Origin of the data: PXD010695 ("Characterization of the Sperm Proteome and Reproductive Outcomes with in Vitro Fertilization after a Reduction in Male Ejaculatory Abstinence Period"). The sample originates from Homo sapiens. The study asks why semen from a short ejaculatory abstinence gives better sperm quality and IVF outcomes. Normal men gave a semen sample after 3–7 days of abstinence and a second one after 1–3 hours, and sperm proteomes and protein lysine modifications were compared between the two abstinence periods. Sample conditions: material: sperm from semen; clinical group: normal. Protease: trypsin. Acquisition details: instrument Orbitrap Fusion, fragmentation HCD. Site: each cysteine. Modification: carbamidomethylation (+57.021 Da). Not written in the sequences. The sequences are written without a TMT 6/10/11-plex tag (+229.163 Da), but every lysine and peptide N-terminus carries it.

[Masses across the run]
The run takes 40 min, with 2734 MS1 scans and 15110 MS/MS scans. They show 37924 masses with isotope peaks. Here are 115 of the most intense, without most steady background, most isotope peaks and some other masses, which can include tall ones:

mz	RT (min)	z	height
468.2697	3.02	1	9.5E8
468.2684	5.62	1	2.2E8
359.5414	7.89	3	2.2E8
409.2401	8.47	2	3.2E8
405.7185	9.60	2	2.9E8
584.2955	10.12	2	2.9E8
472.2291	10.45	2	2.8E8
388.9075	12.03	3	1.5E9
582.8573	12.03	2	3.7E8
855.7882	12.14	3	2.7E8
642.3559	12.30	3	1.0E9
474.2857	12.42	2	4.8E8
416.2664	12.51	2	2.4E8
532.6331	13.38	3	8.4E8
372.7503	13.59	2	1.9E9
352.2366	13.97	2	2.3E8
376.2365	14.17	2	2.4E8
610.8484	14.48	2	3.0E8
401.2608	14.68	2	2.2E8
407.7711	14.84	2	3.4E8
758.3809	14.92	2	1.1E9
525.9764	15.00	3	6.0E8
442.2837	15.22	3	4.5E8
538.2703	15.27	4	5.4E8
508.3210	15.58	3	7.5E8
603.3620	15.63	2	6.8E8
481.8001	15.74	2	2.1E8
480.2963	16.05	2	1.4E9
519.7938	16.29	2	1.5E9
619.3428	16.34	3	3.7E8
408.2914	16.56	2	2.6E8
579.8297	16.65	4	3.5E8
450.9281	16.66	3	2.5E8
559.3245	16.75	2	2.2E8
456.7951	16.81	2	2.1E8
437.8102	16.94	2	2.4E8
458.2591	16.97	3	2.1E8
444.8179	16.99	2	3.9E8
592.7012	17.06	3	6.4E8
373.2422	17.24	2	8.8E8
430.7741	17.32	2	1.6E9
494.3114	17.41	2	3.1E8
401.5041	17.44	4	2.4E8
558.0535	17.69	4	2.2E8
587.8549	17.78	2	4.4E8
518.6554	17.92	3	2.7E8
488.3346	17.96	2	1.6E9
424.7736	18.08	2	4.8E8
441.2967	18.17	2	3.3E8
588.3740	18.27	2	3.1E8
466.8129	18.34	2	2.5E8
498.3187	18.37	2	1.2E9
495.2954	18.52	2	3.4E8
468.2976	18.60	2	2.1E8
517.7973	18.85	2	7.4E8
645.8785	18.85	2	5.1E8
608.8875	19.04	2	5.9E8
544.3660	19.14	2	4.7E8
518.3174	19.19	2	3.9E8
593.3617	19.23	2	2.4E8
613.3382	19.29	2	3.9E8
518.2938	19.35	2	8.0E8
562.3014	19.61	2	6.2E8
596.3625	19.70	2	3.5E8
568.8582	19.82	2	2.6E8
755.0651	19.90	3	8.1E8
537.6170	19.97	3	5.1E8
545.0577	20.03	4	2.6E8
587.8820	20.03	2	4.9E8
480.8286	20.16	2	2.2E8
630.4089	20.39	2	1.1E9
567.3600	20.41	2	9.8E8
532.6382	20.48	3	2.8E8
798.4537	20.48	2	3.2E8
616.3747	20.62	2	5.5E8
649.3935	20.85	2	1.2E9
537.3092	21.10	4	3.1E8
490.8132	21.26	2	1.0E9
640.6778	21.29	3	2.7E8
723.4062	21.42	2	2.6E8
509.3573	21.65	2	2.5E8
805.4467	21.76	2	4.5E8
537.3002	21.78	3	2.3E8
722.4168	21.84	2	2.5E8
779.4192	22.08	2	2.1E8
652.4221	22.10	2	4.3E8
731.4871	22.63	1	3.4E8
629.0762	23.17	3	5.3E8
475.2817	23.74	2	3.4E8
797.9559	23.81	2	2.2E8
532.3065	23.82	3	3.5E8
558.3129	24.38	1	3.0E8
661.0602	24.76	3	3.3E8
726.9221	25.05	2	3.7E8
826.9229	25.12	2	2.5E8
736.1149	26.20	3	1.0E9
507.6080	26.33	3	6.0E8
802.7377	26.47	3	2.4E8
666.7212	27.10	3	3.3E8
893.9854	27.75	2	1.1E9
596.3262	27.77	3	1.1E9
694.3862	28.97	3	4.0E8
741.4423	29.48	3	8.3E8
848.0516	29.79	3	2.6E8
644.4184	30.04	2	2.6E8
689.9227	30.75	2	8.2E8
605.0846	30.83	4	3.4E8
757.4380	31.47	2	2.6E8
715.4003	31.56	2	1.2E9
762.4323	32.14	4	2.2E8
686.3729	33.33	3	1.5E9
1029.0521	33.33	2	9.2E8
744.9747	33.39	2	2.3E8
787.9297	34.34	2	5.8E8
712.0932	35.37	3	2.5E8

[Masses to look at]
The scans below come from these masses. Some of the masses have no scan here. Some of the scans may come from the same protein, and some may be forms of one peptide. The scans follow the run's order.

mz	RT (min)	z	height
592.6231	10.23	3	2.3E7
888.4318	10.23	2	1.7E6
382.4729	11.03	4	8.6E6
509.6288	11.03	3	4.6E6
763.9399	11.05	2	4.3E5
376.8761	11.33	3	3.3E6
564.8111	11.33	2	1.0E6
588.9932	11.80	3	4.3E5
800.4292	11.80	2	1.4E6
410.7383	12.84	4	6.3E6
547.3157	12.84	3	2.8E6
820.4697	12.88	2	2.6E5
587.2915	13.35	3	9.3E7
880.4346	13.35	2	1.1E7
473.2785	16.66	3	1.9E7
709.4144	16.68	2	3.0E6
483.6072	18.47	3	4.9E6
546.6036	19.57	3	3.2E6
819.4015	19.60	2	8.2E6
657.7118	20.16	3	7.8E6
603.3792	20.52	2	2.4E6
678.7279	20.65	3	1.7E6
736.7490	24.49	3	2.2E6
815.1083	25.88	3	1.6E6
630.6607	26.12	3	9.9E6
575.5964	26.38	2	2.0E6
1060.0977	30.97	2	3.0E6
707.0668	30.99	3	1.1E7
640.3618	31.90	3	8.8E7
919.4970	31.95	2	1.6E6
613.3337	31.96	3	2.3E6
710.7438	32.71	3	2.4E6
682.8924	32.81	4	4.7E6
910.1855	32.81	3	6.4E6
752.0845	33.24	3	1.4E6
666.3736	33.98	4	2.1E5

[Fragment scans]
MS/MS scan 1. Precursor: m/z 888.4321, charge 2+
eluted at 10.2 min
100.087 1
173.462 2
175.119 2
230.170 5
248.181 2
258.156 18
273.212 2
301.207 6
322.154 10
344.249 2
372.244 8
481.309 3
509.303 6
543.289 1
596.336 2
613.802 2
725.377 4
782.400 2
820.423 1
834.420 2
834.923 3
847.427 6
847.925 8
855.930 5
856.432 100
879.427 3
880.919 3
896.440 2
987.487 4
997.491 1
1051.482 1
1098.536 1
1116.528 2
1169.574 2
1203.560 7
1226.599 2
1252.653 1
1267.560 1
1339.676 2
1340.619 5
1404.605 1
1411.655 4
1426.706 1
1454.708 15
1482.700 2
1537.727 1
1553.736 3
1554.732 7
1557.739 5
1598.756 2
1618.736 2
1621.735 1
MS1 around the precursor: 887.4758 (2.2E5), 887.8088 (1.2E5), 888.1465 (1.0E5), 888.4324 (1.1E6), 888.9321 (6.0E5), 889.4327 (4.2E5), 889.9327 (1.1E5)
Ranked matches:
#1 AAHSEGNTTAGLDM[Oxidation]R [0.99]
Labelled peaks:
y1: 175.119
cleaved tag: 230.170
y2-CH4SO: 258.156
a1: 273.212
b1: 301.207
y2: 322.154
a2: 344.249
b2: 372.244
a3: 481.309
b3: 509.303
y5-CH4SO: 543.289
b4: 596.336
b11++: 613.802
b5: 725.377
b6: 782.400
parent-CH4SO++: 856.432
parent-H2O++: 879.427
b7: 896.440
y10-CH4SO: 987.487
b8: 997.491
y10: 1051.482
b9: 1098.536
y11-CH4SO: 1116.528
b10: 1169.574
y12-CH4SO: 1203.560
b11: 1226.599
y12: 1267.560
b12: 1339.676
y13-CH4SO: 1340.619
y13: 1404.605
y14-CH4SO: 1411.655
a13: 1426.706
b13: 1454.708

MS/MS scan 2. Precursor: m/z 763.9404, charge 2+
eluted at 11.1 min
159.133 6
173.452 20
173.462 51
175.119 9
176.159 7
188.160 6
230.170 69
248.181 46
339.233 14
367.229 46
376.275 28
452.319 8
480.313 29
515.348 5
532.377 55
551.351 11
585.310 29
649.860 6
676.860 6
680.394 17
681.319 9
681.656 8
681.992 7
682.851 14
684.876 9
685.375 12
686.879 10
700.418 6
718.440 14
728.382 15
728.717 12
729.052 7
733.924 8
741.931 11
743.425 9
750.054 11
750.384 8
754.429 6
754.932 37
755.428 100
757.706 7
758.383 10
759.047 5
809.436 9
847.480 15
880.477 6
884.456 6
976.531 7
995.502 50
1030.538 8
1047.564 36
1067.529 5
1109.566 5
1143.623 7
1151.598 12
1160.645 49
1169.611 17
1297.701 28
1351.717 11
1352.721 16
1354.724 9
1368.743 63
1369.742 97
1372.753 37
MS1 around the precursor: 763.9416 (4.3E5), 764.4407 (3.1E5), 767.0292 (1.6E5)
Ranked matches:
#1 HIAEEADRK [0.99]
Labelled peaks:
cleaved tag: 230.170
a1: 339.233
b1: 367.229
y1: 376.275
a2: 452.319
b2: 480.313
y2-NH3: 515.348
y2: 532.377
b3: 551.351
b4: 680.394
y4: 718.440
parent-H2O++: 754.932
parent-NH3++: 755.428
b5: 809.436
y5: 847.480
b6: 880.477
y6: 976.531
b7: 995.502
y7-NH3: 1030.538
y7: 1047.564
y8-NH3: 1143.623
b8: 1151.598
y8: 1160.645

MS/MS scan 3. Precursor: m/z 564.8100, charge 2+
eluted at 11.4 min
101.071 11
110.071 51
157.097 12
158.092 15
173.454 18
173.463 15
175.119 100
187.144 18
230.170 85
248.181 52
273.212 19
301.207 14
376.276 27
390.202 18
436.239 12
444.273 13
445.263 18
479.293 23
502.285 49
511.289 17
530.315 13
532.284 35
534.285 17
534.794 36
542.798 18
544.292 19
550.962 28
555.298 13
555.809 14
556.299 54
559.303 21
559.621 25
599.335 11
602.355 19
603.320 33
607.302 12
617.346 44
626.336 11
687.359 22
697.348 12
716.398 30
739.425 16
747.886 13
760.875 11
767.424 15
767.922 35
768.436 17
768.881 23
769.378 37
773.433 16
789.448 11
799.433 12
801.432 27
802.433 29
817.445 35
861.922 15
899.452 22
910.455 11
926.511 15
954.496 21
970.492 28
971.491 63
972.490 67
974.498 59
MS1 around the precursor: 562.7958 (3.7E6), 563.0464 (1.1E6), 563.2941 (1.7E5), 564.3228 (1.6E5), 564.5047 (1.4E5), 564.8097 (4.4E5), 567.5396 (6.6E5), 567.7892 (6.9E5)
Ranked matches:
#1 CLVNTHR [0.99]
Labelled peaks:
imm(H): 110.071
y1-NH3: 158.092
y1: 175.119
cleaved tag: 230.170
b1: 390.202
parent-H2O++: 555.809
parent-NH3++: 556.299
b3: 602.355
y5: 626.336
b4: 716.398
y6: 739.425
a5: 789.448
b5-H2O: 799.433
b5: 817.445
a6: 926.511
b6: 954.496

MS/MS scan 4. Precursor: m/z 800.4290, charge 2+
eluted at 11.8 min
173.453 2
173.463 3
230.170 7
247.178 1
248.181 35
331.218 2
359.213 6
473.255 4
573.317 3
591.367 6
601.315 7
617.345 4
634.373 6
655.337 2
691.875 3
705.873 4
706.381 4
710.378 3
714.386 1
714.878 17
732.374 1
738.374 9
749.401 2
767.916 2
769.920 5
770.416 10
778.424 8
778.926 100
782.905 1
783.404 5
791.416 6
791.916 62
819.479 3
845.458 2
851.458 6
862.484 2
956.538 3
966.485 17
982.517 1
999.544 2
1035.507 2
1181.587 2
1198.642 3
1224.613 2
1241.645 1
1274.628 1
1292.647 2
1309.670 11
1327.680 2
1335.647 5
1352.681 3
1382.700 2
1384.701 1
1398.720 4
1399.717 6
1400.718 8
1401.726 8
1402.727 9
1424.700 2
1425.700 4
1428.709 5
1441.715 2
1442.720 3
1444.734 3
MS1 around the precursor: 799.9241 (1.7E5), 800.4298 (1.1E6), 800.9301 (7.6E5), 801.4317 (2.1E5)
Ranked matches: unassigned

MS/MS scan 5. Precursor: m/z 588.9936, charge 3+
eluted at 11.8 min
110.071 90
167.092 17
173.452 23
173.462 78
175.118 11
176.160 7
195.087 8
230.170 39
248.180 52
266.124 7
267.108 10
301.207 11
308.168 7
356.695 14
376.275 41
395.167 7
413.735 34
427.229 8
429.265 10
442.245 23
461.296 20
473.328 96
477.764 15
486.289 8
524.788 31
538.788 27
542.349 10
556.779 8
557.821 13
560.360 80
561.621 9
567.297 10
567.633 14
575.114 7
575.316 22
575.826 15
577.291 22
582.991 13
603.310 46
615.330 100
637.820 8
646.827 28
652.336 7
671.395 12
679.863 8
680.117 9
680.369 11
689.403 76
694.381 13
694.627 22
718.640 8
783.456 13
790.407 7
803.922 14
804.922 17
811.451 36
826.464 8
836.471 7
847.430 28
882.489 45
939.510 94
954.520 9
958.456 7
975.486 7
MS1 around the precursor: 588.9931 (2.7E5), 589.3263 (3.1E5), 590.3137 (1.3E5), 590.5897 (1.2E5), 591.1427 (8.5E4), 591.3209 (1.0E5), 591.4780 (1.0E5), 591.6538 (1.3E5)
Ranked matches:
#1 AQGEPVAGHESPK [0.99]
Labelled peaks:
imm(H): 110.071
GH-CO internal: 167.092
GH internal: 195.087
cleaved tag: 230.170
AGH internal: 266.124
HE internal: 267.108
b1: 301.207
y1: 376.275
AGHE internal: 395.167
y5++: 413.735
b2: 429.265
y6++: 442.245
y2: 473.328
y7++: 477.764
b3: 486.289
b9++: 538.788
y3-H2O: 542.349
y3: 560.360
y9++: 575.826
parent-H2O+++: 582.991
b10++: 603.310
b4: 615.330
b11-H2O++: 637.820
b11++: 646.827
y4-H2O: 671.395
y4: 689.403
a6: 783.456
b6: 811.451
y5: 826.464
b7: 882.489
b8: 939.510
y7: 954.520

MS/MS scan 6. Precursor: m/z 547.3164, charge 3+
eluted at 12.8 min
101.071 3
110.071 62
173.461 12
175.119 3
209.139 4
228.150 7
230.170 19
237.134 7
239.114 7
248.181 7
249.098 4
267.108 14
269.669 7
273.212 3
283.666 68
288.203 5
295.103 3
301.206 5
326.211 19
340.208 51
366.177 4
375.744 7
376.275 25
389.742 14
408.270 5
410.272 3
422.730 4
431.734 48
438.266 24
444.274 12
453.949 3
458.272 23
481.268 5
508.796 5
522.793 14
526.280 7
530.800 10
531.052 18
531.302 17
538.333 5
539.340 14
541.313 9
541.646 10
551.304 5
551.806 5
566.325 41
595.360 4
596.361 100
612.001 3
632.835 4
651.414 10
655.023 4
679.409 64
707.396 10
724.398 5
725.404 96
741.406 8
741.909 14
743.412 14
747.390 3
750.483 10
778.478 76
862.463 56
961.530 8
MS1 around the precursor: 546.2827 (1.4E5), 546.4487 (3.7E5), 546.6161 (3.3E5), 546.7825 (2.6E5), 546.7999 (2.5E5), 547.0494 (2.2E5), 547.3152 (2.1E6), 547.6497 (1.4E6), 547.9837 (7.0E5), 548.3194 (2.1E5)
Ranked matches:
#1 AHQLVHEGYK [0.99]
Labelled peaks:
imm(Q): 101.071
imm(H): 110.071
VH-CO internal: 209.139
cleaved tag: 230.170
VH internal: 237.134
HE-CO internal: 239.114
HE-H2O internal: 249.098
HE internal: 267.108
a1: 273.212
b3++: 283.666
b1: 301.206
b4++: 340.208
VHE internal: 366.177
y1: 376.275
b5++: 389.742
a2: 410.272
y5-H2O++: 422.730
y5++: 431.734
b2: 438.266
b6++: 458.272
y6++: 481.268
b7++: 522.793
a3: 538.333
y2: 539.340
parent-H2O+++: 541.313
parent-NH3+++: 541.646
b8++: 551.304
b8++ isotope: 551.806
b3: 566.325
y3: 596.361
b9++: 632.835
a4: 651.414
b4: 679.409
y4-H2O: 707.396
y4: 725.404
a5: 750.483
b5: 778.478
y5: 862.463
y6: 961.530

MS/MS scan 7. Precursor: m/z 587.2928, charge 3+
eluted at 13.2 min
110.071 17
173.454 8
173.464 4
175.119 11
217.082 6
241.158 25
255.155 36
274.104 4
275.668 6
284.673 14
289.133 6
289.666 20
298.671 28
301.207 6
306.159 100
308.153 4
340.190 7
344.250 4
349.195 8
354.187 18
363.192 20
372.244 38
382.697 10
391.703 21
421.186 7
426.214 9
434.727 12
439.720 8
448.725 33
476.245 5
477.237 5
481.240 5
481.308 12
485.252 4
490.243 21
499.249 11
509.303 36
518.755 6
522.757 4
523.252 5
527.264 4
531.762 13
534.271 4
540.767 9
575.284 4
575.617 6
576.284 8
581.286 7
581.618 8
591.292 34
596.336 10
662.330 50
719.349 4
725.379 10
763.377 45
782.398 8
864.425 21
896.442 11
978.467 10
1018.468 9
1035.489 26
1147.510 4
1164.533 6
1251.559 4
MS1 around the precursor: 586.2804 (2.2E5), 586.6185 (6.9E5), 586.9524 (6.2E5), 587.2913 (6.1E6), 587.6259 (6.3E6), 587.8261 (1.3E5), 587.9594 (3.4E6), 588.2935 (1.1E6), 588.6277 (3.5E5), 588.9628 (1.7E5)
Compared with scan 1, this peptide measures about 15.99 Da lighter. The peaks in common include scan 1's b1, b2, b3, b4, b5, b6, b7 and y1. Moved by the same mass: that scan's y2 to 306.159, y10 to 1035.489, y12 to 1251.559.
Ranked matches:
#1 AAHSEGNTTAGLDMR [0.99]
Labelled peaks:
imm(H): 110.071
y1: 175.119
SE internal: 217.082
b3++: 255.155
SEG internal: 274.104
y2-NH3: 289.133
b4-H2O++: 289.666
b4++: 298.671
b1: 301.207
y2: 306.159
a2: 344.250
b5-H2O++: 354.187
b5++: 363.192
b2: 372.244
b6-H2O++: 382.697
b6++: 391.703
y3: 421.186
b7-H2O++: 439.720
b7++: 448.725
a3: 481.308
b8-H2O++: 490.243
b8++: 499.249
b3: 509.303
y4: 534.271
b9-H2O++: 540.767
b10-H2O++: 576.284
parent-H2O+++: 581.286
parent-NH3+++: 581.618
y5: 591.292
b4: 596.336
y6: 662.330
b13-NH3++: 719.349
b5: 725.379
y7: 763.377
b6: 782.398
y8: 864.425
b7: 896.442
y9: 978.467
y10-NH3: 1018.468
y10: 1035.489
y11-NH3: 1147.510
y11: 1164.533
y12: 1251.559

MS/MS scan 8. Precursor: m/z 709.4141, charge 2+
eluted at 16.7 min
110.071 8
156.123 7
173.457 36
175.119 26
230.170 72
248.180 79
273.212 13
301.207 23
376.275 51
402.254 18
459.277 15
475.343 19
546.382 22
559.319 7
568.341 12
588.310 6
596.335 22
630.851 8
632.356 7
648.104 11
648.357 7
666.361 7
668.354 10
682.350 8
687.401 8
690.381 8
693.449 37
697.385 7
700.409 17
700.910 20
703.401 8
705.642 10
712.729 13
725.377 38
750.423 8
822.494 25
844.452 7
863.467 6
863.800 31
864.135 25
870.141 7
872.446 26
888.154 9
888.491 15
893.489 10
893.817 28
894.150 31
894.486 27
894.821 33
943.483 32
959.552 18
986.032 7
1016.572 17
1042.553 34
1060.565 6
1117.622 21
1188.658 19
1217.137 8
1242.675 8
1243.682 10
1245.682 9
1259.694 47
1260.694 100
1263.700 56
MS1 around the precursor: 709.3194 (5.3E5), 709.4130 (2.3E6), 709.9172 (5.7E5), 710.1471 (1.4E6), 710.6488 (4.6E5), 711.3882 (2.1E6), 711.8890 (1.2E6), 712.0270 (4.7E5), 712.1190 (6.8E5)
Ranked matches:
#1 ATGHEFAVK [0.99]
Labelled peaks:
imm(H): 110.071
cleaved tag: 230.170
a1: 273.212
b1: 301.207
y1: 376.275
b2: 402.254
b3: 459.277
y2: 475.343
y3: 546.382
y8++: 559.319
a4: 568.341
b4: 596.335
y4: 693.449
a5: 697.385
parent-H2O++: 700.409
parent-H2O++ isotope: 700.910
b5: 725.377
y5: 822.494
a6: 844.452
b6: 872.446
b7: 943.483
y6: 959.552
y7: 1016.572
b8: 1042.553
y8: 1117.622

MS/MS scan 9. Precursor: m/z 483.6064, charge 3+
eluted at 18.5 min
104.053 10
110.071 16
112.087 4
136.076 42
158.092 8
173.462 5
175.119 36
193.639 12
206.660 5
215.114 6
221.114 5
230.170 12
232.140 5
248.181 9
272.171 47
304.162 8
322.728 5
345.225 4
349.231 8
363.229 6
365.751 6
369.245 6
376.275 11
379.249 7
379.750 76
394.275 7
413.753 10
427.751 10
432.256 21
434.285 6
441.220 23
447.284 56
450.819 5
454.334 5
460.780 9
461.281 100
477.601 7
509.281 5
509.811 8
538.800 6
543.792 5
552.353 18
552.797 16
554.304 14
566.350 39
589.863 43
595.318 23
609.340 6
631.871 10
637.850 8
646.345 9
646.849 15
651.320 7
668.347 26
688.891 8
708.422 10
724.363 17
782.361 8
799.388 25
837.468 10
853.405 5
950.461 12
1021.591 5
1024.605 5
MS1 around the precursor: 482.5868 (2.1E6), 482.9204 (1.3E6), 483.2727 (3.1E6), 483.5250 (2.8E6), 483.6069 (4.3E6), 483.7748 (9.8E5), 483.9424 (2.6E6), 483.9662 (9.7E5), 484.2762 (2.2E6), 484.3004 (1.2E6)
Ranked matches:
#1 RIPEEYSLGR [0.99]
Labelled peaks:
imm(R-NH3): 112.087
imm(Y): 136.076
y1-NH3: 158.092
y1: 175.119
b1++: 193.639
y2-NH3: 215.114
cleaved tag: 230.170
y2: 232.140
y3: 345.225
b4++: 363.229
b5++: 427.751
y4: 432.256
parent-H2O+++: 477.601
b6++: 509.281
b7-H2O++: 543.792
b7++: 552.797
y5: 595.318
b8++: 609.340
b9++: 637.850
b4-NH3: 708.422
y6: 724.363
b5-NH3: 837.468
y7: 853.405
y8: 950.461

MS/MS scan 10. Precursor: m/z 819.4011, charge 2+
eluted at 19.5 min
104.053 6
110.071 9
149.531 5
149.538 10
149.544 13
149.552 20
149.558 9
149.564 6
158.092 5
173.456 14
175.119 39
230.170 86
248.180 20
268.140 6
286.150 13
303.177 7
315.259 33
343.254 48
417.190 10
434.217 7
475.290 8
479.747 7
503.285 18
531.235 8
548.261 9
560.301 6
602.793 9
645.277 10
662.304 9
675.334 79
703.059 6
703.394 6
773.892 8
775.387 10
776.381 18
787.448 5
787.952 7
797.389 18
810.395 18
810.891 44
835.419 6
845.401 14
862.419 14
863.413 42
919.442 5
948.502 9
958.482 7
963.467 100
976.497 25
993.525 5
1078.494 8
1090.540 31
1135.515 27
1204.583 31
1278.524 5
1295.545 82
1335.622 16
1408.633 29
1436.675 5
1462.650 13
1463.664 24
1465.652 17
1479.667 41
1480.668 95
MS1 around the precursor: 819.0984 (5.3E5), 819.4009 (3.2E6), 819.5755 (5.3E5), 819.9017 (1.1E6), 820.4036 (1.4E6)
Ranked matches:
#1 LCGDTSLNNMQR [0.99]
Labelled peaks:
imm(M): 104.053
y1-NH3: 158.092
y1: 175.119
cleaved tag: 230.170
y2-NH3: 286.150
y2: 303.177
a1: 315.259
b1: 343.254
y3-NH3: 417.190
y3: 434.217
a2: 475.290
b2: 503.285
y4-NH3: 531.235
y4: 548.261
b3: 560.301
y5-NH3: 645.277
y5: 662.304
b4: 675.334
y6: 775.387
b5: 776.381
parent-H2O++: 810.395
parent-NH3++: 810.891
a6: 835.419
b6-H2O: 845.401
y7: 862.419
b6: 863.413
a7: 948.502
b7-H2O: 958.482
y8: 963.467
b7: 976.497
y9: 1078.494
b8: 1090.540
y10: 1135.515
b9: 1204.583
y11-NH3: 1278.524
y11: 1295.545
b10: 1335.622

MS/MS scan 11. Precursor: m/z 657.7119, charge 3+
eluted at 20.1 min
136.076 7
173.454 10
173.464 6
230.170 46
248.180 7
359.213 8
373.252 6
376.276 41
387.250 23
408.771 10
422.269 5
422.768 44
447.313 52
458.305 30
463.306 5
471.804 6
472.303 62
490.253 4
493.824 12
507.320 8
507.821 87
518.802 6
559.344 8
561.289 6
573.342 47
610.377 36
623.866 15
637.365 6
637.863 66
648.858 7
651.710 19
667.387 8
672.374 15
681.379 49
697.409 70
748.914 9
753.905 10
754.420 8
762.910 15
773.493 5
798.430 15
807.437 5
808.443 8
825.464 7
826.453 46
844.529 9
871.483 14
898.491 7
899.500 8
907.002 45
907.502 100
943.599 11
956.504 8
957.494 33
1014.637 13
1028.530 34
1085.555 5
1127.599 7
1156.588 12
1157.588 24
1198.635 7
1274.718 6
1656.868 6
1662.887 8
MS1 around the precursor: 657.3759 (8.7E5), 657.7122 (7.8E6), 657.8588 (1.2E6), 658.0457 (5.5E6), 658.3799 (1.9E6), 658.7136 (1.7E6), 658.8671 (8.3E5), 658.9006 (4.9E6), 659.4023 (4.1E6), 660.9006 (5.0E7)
Ranked matches:
#1 GKEAVAMESYAK [0.99]
Labelled peaks:
imm(Y): 136.076
cleaved tag: 230.170
y1: 376.276
b3++: 387.250
b4++: 422.768
y2: 447.313
b5++: 472.303
b6++: 507.821
b7++: 573.342
y3: 610.377
b8++: 637.863
parent-H2O+++: 651.710
b9-H2O++: 672.374
b9++: 681.379
y4: 697.409
b10-H2O++: 753.905
b10++: 762.910
b3: 773.493
b11++: 798.430
y5-H2O: 808.443
y5: 826.453
b4: 844.529
b5: 943.599
y6: 957.494
b6: 1014.637
y7: 1028.530
y8: 1127.599
y9: 1198.635
b8: 1274.718

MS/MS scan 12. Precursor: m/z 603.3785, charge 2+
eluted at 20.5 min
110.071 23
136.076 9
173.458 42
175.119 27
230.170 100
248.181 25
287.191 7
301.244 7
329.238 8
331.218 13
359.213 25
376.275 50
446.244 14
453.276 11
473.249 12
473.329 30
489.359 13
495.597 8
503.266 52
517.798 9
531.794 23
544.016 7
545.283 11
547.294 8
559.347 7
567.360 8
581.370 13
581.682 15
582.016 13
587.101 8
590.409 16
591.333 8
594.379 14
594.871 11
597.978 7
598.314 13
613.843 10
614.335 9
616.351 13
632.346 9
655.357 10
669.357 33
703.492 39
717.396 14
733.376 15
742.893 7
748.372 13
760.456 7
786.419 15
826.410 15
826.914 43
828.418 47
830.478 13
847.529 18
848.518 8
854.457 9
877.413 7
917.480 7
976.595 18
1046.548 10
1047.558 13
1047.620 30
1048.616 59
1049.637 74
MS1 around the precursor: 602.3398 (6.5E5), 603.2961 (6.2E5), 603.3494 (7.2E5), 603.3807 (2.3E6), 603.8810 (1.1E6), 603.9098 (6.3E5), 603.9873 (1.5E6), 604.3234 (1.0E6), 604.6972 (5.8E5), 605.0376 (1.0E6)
Ranked matches:
#1 GTDITLK [0.99]
Labelled peaks:
cleaved tag: 230.170
b1: 287.191
y1: 376.275
y2: 489.359
b3: 503.266
y3: 590.409
parent-H2O++: 594.379
parent-NH3++: 594.871
b4: 616.351
y4: 703.492
b5: 717.396
b6: 830.478

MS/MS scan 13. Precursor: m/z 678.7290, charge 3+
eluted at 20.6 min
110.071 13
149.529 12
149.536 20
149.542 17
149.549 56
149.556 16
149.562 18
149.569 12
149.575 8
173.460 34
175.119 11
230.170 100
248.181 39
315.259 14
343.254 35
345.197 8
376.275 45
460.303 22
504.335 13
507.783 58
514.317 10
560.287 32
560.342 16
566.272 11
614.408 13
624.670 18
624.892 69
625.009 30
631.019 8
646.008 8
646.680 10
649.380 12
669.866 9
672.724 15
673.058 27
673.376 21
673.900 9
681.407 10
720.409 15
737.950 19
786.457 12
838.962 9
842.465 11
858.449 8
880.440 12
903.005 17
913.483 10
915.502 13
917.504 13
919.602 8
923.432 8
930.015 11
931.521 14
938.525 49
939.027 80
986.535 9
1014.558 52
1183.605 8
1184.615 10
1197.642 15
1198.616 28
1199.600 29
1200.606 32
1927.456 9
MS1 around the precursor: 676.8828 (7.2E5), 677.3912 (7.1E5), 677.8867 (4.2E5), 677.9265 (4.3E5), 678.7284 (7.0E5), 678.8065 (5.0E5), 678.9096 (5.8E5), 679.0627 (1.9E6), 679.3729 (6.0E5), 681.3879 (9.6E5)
Ranked matches:
#1 SQDLLEAEGEKK [0.99]
Labelled peaks:
cleaved tag: 230.170
y1: 376.275
y4++: 460.303
b3: 560.287
y6++: 560.342
parent-H2O+++: 672.724
parent-NH3+++: 673.058
b4: 673.376
y8++: 681.407
y9++: 737.950
b5: 786.457
b6: 915.502
y4: 919.602
b7: 986.535

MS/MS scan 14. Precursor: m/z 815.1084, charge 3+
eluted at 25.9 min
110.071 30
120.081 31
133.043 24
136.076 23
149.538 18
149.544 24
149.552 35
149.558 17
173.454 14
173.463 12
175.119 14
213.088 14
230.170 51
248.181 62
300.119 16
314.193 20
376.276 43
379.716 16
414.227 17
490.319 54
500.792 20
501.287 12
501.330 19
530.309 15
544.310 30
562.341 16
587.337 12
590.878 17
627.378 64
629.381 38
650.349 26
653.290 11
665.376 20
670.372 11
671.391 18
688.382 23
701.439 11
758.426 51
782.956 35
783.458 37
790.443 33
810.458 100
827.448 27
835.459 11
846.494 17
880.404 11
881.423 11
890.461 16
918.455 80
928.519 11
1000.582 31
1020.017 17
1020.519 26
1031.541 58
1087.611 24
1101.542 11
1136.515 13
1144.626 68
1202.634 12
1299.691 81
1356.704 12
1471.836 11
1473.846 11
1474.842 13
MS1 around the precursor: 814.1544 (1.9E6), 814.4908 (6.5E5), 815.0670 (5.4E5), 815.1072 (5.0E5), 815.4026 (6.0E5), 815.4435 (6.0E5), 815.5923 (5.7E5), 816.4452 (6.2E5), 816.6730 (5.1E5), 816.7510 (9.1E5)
Ranked matches:
#1 ASIQECILPDSPLYHNK [0.99]
Labelled peaks:
imm(H): 110.071
imm(C(cam)): 133.043
imm(Y): 136.076
PD internal: 213.088
cleaved tag: 230.170
PDS internal: 300.119
y3++: 314.193
y1: 376.276
y2: 490.319
y6++: 500.792
y7++: 544.310
y3: 627.378
b4: 629.381
y9++: 650.349
b5: 758.426
y4: 790.443
a6: 890.461
b6: 918.455
y6: 1000.582
b7: 1031.541
y7: 1087.611
b8: 1144.626
y8: 1202.634
y9: 1299.691
b10: 1356.704

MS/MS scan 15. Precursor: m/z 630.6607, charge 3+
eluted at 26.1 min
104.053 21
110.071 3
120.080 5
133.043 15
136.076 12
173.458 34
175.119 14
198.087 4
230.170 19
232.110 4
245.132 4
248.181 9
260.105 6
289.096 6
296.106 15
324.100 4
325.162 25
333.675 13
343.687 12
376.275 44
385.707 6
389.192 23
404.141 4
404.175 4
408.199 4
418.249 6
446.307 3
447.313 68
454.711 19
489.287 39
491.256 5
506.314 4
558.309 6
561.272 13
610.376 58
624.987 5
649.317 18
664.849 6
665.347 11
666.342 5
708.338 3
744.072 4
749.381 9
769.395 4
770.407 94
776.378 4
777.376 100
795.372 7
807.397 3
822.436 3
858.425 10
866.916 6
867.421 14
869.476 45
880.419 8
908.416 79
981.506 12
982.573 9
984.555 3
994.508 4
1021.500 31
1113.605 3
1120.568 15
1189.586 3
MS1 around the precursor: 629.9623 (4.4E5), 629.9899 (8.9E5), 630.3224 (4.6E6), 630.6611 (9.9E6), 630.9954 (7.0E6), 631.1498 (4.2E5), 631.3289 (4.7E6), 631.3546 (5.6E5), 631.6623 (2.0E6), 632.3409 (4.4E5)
Ranked matches:
#1 STACQMLVCYAK [0.99]
Labelled peaks:
imm(M): 104.053
imm(C(cam)): 133.043
imm(Y): 136.076
cleaved tag: 230.170
QM-CO internal: 232.110
ML internal: 245.132
QM internal: 260.105
CQ internal: 289.096
CY-CO internal: 296.106
CY internal: 324.100
y1: 376.275
y4++: 385.707
b2: 418.249
y2: 447.313
b3: 489.287
y3: 610.376
parent-NH3+++: 624.987
b4: 649.317
a5: 749.381
y4: 770.407
b5: 777.376
y5: 869.476
a6: 880.419
b6: 908.416
b7: 1021.500
y7: 1113.605
b8: 1120.568

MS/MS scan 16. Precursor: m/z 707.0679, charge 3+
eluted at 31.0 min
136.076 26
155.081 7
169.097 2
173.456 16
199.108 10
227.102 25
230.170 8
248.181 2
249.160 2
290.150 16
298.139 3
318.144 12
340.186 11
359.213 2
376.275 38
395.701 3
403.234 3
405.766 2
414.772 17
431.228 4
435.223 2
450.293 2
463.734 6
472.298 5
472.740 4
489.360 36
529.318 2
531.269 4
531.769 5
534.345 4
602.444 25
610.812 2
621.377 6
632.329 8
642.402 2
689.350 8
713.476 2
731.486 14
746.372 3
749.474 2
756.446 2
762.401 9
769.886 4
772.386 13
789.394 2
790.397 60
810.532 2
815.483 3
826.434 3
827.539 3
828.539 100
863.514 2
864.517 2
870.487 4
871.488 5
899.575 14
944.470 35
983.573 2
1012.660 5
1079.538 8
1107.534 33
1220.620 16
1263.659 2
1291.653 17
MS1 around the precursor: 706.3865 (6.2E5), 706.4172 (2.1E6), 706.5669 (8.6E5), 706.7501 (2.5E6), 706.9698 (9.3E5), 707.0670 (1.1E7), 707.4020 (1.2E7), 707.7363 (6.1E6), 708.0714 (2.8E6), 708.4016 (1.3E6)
Ranked matches:
#1 ELCGTPGYLAPEILK [0.99]
Labelled peaks:
imm(Y): 136.076
PG internal: 155.081
AP internal: 169.097
TP internal: 199.108
PE internal: 227.102
cleaved tag: 230.170
APE internal: 298.139
PGY internal: 318.144
PEI internal: 340.186
b1: 359.213
y1: 376.275
y5-H2O++: 405.766
y5++: 414.772
PGYL internal: 431.228
y6++: 450.293
b2: 472.298
y2: 489.360
y3: 602.444
b3: 632.329
b4: 689.350
y4-H2O: 713.476
y4: 731.486
a5: 762.401
b5-H2O: 772.386
b5: 790.397
y5-H2O: 810.532
y5: 828.539
y6: 899.575
b7: 944.470
y7: 1012.660
a8: 1079.538
b8: 1107.534
b9: 1220.620
a10: 1263.659
b10: 1291.653

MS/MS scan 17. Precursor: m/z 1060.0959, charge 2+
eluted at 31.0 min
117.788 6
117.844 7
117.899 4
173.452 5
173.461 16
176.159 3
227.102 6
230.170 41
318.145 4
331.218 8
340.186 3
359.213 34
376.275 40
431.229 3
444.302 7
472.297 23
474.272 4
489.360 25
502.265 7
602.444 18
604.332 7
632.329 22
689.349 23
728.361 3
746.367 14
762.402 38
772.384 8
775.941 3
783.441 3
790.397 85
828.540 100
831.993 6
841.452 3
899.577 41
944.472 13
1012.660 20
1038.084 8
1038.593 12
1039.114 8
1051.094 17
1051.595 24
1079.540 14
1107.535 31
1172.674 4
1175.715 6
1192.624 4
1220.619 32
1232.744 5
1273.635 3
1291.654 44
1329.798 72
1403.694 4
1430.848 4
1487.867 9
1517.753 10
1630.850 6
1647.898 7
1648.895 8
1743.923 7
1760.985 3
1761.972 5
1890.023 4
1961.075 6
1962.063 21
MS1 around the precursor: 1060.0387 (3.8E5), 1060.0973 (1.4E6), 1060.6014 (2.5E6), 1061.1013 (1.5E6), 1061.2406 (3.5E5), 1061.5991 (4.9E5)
The same neutral mass as scan 16, in a different charge state and at about the same time. The peaks in common include scan 16's b9, b10, y1, y2, y3, y5, y6 and y7.
Ranked matches:
#1 ELCGTPGYLAPEILK [0.99]
Labelled peaks:
PE internal: 227.102
cleaved tag: 230.170
PGY internal: 318.145
a1: 331.218
PEI internal: 340.186
b1: 359.213
y1: 376.275
PGYL internal: 431.229
a2: 444.302
b2: 472.297
y2: 489.360
PGYLA internal: 502.265
y3: 602.444
a3: 604.332
b3: 632.329
b4: 689.349
a5: 762.402
b5-H2O: 772.384
b5: 790.397
y5: 828.540
y6: 899.577
b7: 944.472
y7: 1012.660
parent-H2O++: 1051.094
parent-H2O++ isotope: 1051.595
a8: 1079.540
b8: 1107.535
y8: 1175.715
a9: 1192.624
b9: 1220.619
y9: 1232.744
b10-H2O: 1273.635
b10: 1291.654
y10: 1329.798
y11: 1430.848
y12: 1487.867
b12: 1517.753
y13: 1647.898
y13 isotope: 1648.895
b14: 1743.923
y14: 1760.985

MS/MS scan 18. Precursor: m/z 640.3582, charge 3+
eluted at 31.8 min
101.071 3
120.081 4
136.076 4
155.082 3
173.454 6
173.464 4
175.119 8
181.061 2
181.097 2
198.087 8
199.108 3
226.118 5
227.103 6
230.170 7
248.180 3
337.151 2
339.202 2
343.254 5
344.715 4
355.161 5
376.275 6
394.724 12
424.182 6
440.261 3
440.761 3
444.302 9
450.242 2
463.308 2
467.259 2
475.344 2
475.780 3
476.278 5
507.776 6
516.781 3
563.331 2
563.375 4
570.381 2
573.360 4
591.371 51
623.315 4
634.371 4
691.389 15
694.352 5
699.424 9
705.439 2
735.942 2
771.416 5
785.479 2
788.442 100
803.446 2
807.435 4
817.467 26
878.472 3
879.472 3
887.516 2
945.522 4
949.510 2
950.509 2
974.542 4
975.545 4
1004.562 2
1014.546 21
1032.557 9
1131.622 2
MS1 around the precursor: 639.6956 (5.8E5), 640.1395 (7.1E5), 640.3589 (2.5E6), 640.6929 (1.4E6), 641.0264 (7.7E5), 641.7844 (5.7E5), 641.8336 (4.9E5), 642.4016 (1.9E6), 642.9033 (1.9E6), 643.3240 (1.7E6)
Ranked matches:
#1 LTFPEQSVPGALQFR [0.99]
Labelled peaks:
imm(Q): 101.071
imm(F): 120.081
PG internal: 155.082
y1: 175.119
PE-CO internal: 199.108
PGA internal: 226.118
PE internal: 227.103
cleaved tag: 230.170
PEQ-H2O internal: 337.151
PGAL internal: 339.202
b1: 343.254
PEQ internal: 355.161
y7++: 394.724
b2: 444.302
y3: 450.242
PGALQ internal: 467.259
y4: 563.331
a3: 563.375
b3-H2O: 573.360
b3: 591.371
y5: 634.371
y6: 691.389
y7-NH3: 771.416
y7: 788.442
b5: 817.467
y8: 887.516
b6: 945.522
y9: 974.542
y9 isotope: 975.545
a7: 1004.562
b7-H2O: 1014.546
b7: 1032.557
b8: 1131.622
Probably co-isolated: IINEPTAAAIAYGLDR/3 at m/z 639.69, with b3 570.381, y5 623.315, y6 694.352, b4 699.424, y7 807.435, y8 878.472, y9 949.510

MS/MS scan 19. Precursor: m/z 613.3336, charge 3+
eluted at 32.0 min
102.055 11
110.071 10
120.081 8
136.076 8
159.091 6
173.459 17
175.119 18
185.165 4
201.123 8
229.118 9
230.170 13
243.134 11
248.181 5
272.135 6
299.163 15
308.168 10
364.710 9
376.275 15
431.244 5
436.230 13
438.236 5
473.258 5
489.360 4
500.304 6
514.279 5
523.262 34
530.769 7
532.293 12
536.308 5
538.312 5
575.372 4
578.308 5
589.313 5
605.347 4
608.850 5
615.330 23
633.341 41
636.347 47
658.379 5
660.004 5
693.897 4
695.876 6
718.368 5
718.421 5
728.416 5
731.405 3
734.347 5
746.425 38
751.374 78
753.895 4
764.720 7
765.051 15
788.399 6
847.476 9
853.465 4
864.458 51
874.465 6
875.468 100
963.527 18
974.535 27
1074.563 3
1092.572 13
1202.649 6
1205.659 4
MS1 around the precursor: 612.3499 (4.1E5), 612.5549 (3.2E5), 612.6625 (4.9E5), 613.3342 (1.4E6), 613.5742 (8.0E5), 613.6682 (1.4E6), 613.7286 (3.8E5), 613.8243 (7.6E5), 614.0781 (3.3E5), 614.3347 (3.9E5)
Ranked matches:
#1 SNTTLEVIDLSFNR [0.99]
Labelled peaks:
imm(E): 102.055
imm(F): 120.081
y1: 175.119
LS internal: 201.123
EV internal: 229.118
cleaved tag: 230.170
LE internal: 243.134
y2-NH3: 272.135
b2: 431.244
y3: 436.230
y8-H2O++: 473.258
b3-H2O: 514.279
y4: 523.262
b3: 532.293
a4: 605.347
b4-H2O: 615.330
b4: 633.341
y5: 636.347
b5-H2O: 728.416
y6-NH3: 734.347
b5: 746.425
y6: 751.374
a6: 847.476
y7: 864.458
b6: 875.468
y8: 963.527
b7: 974.535
y9-H2O: 1074.563
y9: 1092.572
b9: 1202.649
y10: 1205.659

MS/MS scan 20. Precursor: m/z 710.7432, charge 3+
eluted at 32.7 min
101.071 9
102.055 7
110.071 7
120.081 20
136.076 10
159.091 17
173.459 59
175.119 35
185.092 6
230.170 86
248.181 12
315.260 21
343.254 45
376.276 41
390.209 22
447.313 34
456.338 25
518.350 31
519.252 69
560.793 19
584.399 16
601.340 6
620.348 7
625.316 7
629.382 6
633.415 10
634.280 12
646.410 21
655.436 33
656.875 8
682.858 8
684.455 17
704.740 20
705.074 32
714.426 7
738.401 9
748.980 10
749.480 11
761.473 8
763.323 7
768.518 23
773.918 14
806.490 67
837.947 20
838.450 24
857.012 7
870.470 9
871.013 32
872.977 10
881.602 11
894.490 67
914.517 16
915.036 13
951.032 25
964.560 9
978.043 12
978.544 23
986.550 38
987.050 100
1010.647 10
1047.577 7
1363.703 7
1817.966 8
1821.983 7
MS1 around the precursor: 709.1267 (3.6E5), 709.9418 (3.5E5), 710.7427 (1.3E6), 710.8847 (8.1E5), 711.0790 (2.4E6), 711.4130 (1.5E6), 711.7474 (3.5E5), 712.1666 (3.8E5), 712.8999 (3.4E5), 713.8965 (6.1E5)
Ranked matches:
#1 ILQALLEKEDESQR [0.99]
Labelled peaks:
imm(Q): 101.071
imm(E): 102.055
y1: 175.119
cleaved tag: 230.170
a1: 315.260
b1: 343.254
y3: 390.209
b2: 456.338
y4: 519.252
y7++: 560.793
b3: 584.399
y8++: 625.316
y5: 634.280
b4: 655.436
b8++: 684.455
parent-H2O+++: 704.740
parent-NH3+++: 705.074
y10++: 738.401
b9++: 748.980
b9++ isotope: 749.480
y6: 763.323
b5: 768.518
y11++: 773.918
b10++: 806.490
y12++: 837.947
y12++ isotope: 838.450
b11++: 871.013
b6: 881.602
y13++: 894.490
b7: 1010.647

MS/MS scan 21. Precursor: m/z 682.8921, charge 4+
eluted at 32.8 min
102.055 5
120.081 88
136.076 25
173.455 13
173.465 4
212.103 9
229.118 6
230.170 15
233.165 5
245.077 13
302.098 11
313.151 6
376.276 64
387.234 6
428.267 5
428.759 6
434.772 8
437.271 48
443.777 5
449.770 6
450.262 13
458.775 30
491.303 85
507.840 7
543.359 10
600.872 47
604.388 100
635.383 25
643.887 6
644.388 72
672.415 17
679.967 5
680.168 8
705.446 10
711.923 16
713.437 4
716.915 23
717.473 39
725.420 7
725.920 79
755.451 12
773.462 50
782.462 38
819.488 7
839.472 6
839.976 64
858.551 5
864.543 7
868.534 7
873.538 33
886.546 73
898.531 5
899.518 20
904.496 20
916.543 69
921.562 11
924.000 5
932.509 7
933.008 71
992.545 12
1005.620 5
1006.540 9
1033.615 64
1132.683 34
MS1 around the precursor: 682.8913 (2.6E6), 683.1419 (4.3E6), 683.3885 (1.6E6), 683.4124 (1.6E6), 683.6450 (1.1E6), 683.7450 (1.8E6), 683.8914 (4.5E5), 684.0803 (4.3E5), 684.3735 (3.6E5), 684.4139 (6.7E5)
Ranked matches:
#1 KLGGSLADSYLDEGFLLDK [0.99]
Labelled peaks:
imm(E): 102.055
imm(F): 120.081
imm(Y): 136.076
LD internal: 229.118
cleaved tag: 230.170
DE internal: 245.077
DEG internal: 302.098
y1: 376.276
y2: 491.303
b6++: 507.840
b7++: 543.359
b8++: 600.872
y3: 604.388
b9-H2O++: 635.383
b9++: 644.388
b10-H2O++: 716.915
y4: 717.473
b10++: 725.920
b11-H2O++: 773.462
b11++: 782.462
b12++: 839.976
y5: 864.543
b13++: 904.496
y6: 921.562
b14-H2O++: 924.000
b14++: 933.008
b15++: 1006.540

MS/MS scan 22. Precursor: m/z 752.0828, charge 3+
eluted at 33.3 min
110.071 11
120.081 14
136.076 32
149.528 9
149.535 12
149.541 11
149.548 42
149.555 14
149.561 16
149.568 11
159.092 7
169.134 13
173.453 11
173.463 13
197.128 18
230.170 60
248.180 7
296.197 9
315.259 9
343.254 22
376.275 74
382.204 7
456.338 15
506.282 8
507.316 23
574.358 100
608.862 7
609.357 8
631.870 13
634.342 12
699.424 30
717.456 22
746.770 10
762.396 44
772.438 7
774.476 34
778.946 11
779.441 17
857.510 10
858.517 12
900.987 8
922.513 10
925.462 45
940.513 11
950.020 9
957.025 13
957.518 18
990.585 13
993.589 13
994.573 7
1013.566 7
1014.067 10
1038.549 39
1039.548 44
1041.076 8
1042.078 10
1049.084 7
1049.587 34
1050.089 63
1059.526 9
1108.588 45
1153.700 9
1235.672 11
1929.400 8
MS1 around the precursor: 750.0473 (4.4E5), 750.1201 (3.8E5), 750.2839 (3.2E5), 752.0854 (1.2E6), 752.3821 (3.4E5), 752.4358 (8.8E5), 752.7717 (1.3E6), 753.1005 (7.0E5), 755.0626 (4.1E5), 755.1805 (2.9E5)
Ranked matches:
#1 EFQQYLPVVM[Oxidation]GPLMK [0.99]
Labelled peaks:
imm(F): 120.081
imm(Y): 136.076
cleaved tag: 230.170
PVV internal: 296.197
y1: 376.275
b2: 506.282
y2: 507.316
y9++: 608.862
y9++ isotope: 609.357
b3: 634.342
y4: 717.456
b4: 762.396
y5: 774.476
y6-CH4SO: 857.510
b5: 925.462
b6: 1038.549
b6 isotope: 1039.548

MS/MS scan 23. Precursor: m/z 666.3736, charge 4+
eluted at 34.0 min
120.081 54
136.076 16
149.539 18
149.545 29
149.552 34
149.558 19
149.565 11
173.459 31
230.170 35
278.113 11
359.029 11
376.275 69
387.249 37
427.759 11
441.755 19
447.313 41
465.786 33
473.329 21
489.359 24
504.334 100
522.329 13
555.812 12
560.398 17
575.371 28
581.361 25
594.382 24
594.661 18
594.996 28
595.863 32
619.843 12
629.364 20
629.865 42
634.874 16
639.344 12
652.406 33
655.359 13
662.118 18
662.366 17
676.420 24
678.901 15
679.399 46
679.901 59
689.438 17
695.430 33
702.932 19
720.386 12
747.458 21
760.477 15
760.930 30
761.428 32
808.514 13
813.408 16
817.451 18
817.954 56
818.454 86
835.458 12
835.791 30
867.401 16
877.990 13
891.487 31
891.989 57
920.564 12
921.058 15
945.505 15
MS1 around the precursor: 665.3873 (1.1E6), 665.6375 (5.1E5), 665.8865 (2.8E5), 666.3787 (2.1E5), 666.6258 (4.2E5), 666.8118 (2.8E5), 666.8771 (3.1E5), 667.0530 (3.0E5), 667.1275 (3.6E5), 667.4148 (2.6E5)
Ranked matches: unknown

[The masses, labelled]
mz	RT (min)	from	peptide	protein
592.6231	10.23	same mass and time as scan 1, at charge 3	AAHSEGNTTAGLDM[Oxidation]R	CCT2
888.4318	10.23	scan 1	AAHSEGNTTAGLDM[Oxidation]R	CCT2
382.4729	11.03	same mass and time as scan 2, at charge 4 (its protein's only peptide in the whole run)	HIAEEADRK	TPM4 (or a close relative) (rests on one peptide)
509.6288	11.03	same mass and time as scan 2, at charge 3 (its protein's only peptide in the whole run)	HIAEEADRK	TPM4 (or a close relative) (rests on one peptide)
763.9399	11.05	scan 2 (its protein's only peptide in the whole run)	HIAEEADRK	TPM4 (or a close relative) (rests on one peptide)
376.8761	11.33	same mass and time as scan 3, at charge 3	CLVNTHR	MROH7
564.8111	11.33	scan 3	CLVNTHR	MROH7
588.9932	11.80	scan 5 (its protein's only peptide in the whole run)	AQGEPVAGHESPK	SEC31A (rests on one peptide)
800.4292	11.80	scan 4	unknown	-
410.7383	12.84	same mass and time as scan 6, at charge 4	AHQLVHEGYK	PPP6C
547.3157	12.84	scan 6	AHQLVHEGYK	PPP6C
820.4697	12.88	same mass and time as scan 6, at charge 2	AHQLVHEGYK	PPP6C
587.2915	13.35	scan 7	AAHSEGNTTAGLDMR	CCT2
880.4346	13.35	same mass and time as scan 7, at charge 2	AAHSEGNTTAGLDMR	CCT2
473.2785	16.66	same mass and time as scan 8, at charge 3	ATGHEFAVK	PHKG2
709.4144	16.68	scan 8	ATGHEFAVK	PHKG2
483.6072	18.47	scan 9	RIPEEYSLGR	MROH7
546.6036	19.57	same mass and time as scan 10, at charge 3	LCGDTSLNNMQR	IPO5
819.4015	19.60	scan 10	LCGDTSLNNMQR	IPO5
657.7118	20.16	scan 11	GKEAVAMESYAK	CCT2
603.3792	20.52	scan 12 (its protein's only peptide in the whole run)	GTDITLK	CCDC168 (or a close relative) (rests on one peptide)
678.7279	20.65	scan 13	SQDLLEAEGEKK	MROH7
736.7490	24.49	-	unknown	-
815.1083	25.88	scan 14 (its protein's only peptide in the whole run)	ASIQECILPDSPLYHNK	SMPD4 (rests on one peptide)
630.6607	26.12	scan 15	STACQMLVCYAK	IPO5
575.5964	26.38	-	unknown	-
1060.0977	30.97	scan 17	ELCGTPGYLAPEILK	PHKG2
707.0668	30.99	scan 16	ELCGTPGYLAPEILK	PHKG2
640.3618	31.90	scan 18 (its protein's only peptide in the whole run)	LTFPEQSVPGALQFR	OAS3 (rests on one peptide)
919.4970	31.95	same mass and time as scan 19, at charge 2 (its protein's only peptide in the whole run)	SNTTLEVIDLSFNR	LRRC34 (rests on one peptide)
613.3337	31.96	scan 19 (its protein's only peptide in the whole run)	SNTTLEVIDLSFNR	LRRC34 (rests on one peptide)
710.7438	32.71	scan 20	ILQALLEKEDESQR	TCHP
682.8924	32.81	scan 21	KLGGSLADSYLDEGFLLDK	CCT2
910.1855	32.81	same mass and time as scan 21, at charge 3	KLGGSLADSYLDEGFLLDK	CCT2
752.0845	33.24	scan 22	EFQQYLPVVM[Oxidation]GPLMK	IPO5
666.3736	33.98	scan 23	unknown	-

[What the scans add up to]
- Scans 1, 7, 11 and 21: 3 peptides of T-complex protein 1 subunit beta (CCT2, P78371). These scans cover residues 204-222, 430-441 and 467-481 of its 535 residues.
- Scans 3, 9 and 13: 3 peptides of Maestro heat-like repeat-containing protein family member 7 (MROH7, Q68CQ1). These scans cover residues 445-456, 997-1006 and 1187-1193 of its 1323 residues.
- Scans 8, 16 and 17: 2 peptides of Phosphorylase b kinase gamma catalytic chain, liver/testis isoform (PHKG2, P15735). These scans cover residues 45-53 and 186-200 of its 406 residues.
- Scans 10, 15 and 22: 3 peptides of Importin-5 (IPO5, O00410). These scans cover residues 265-276, 618-632 and 679-690 of its 1097 residues.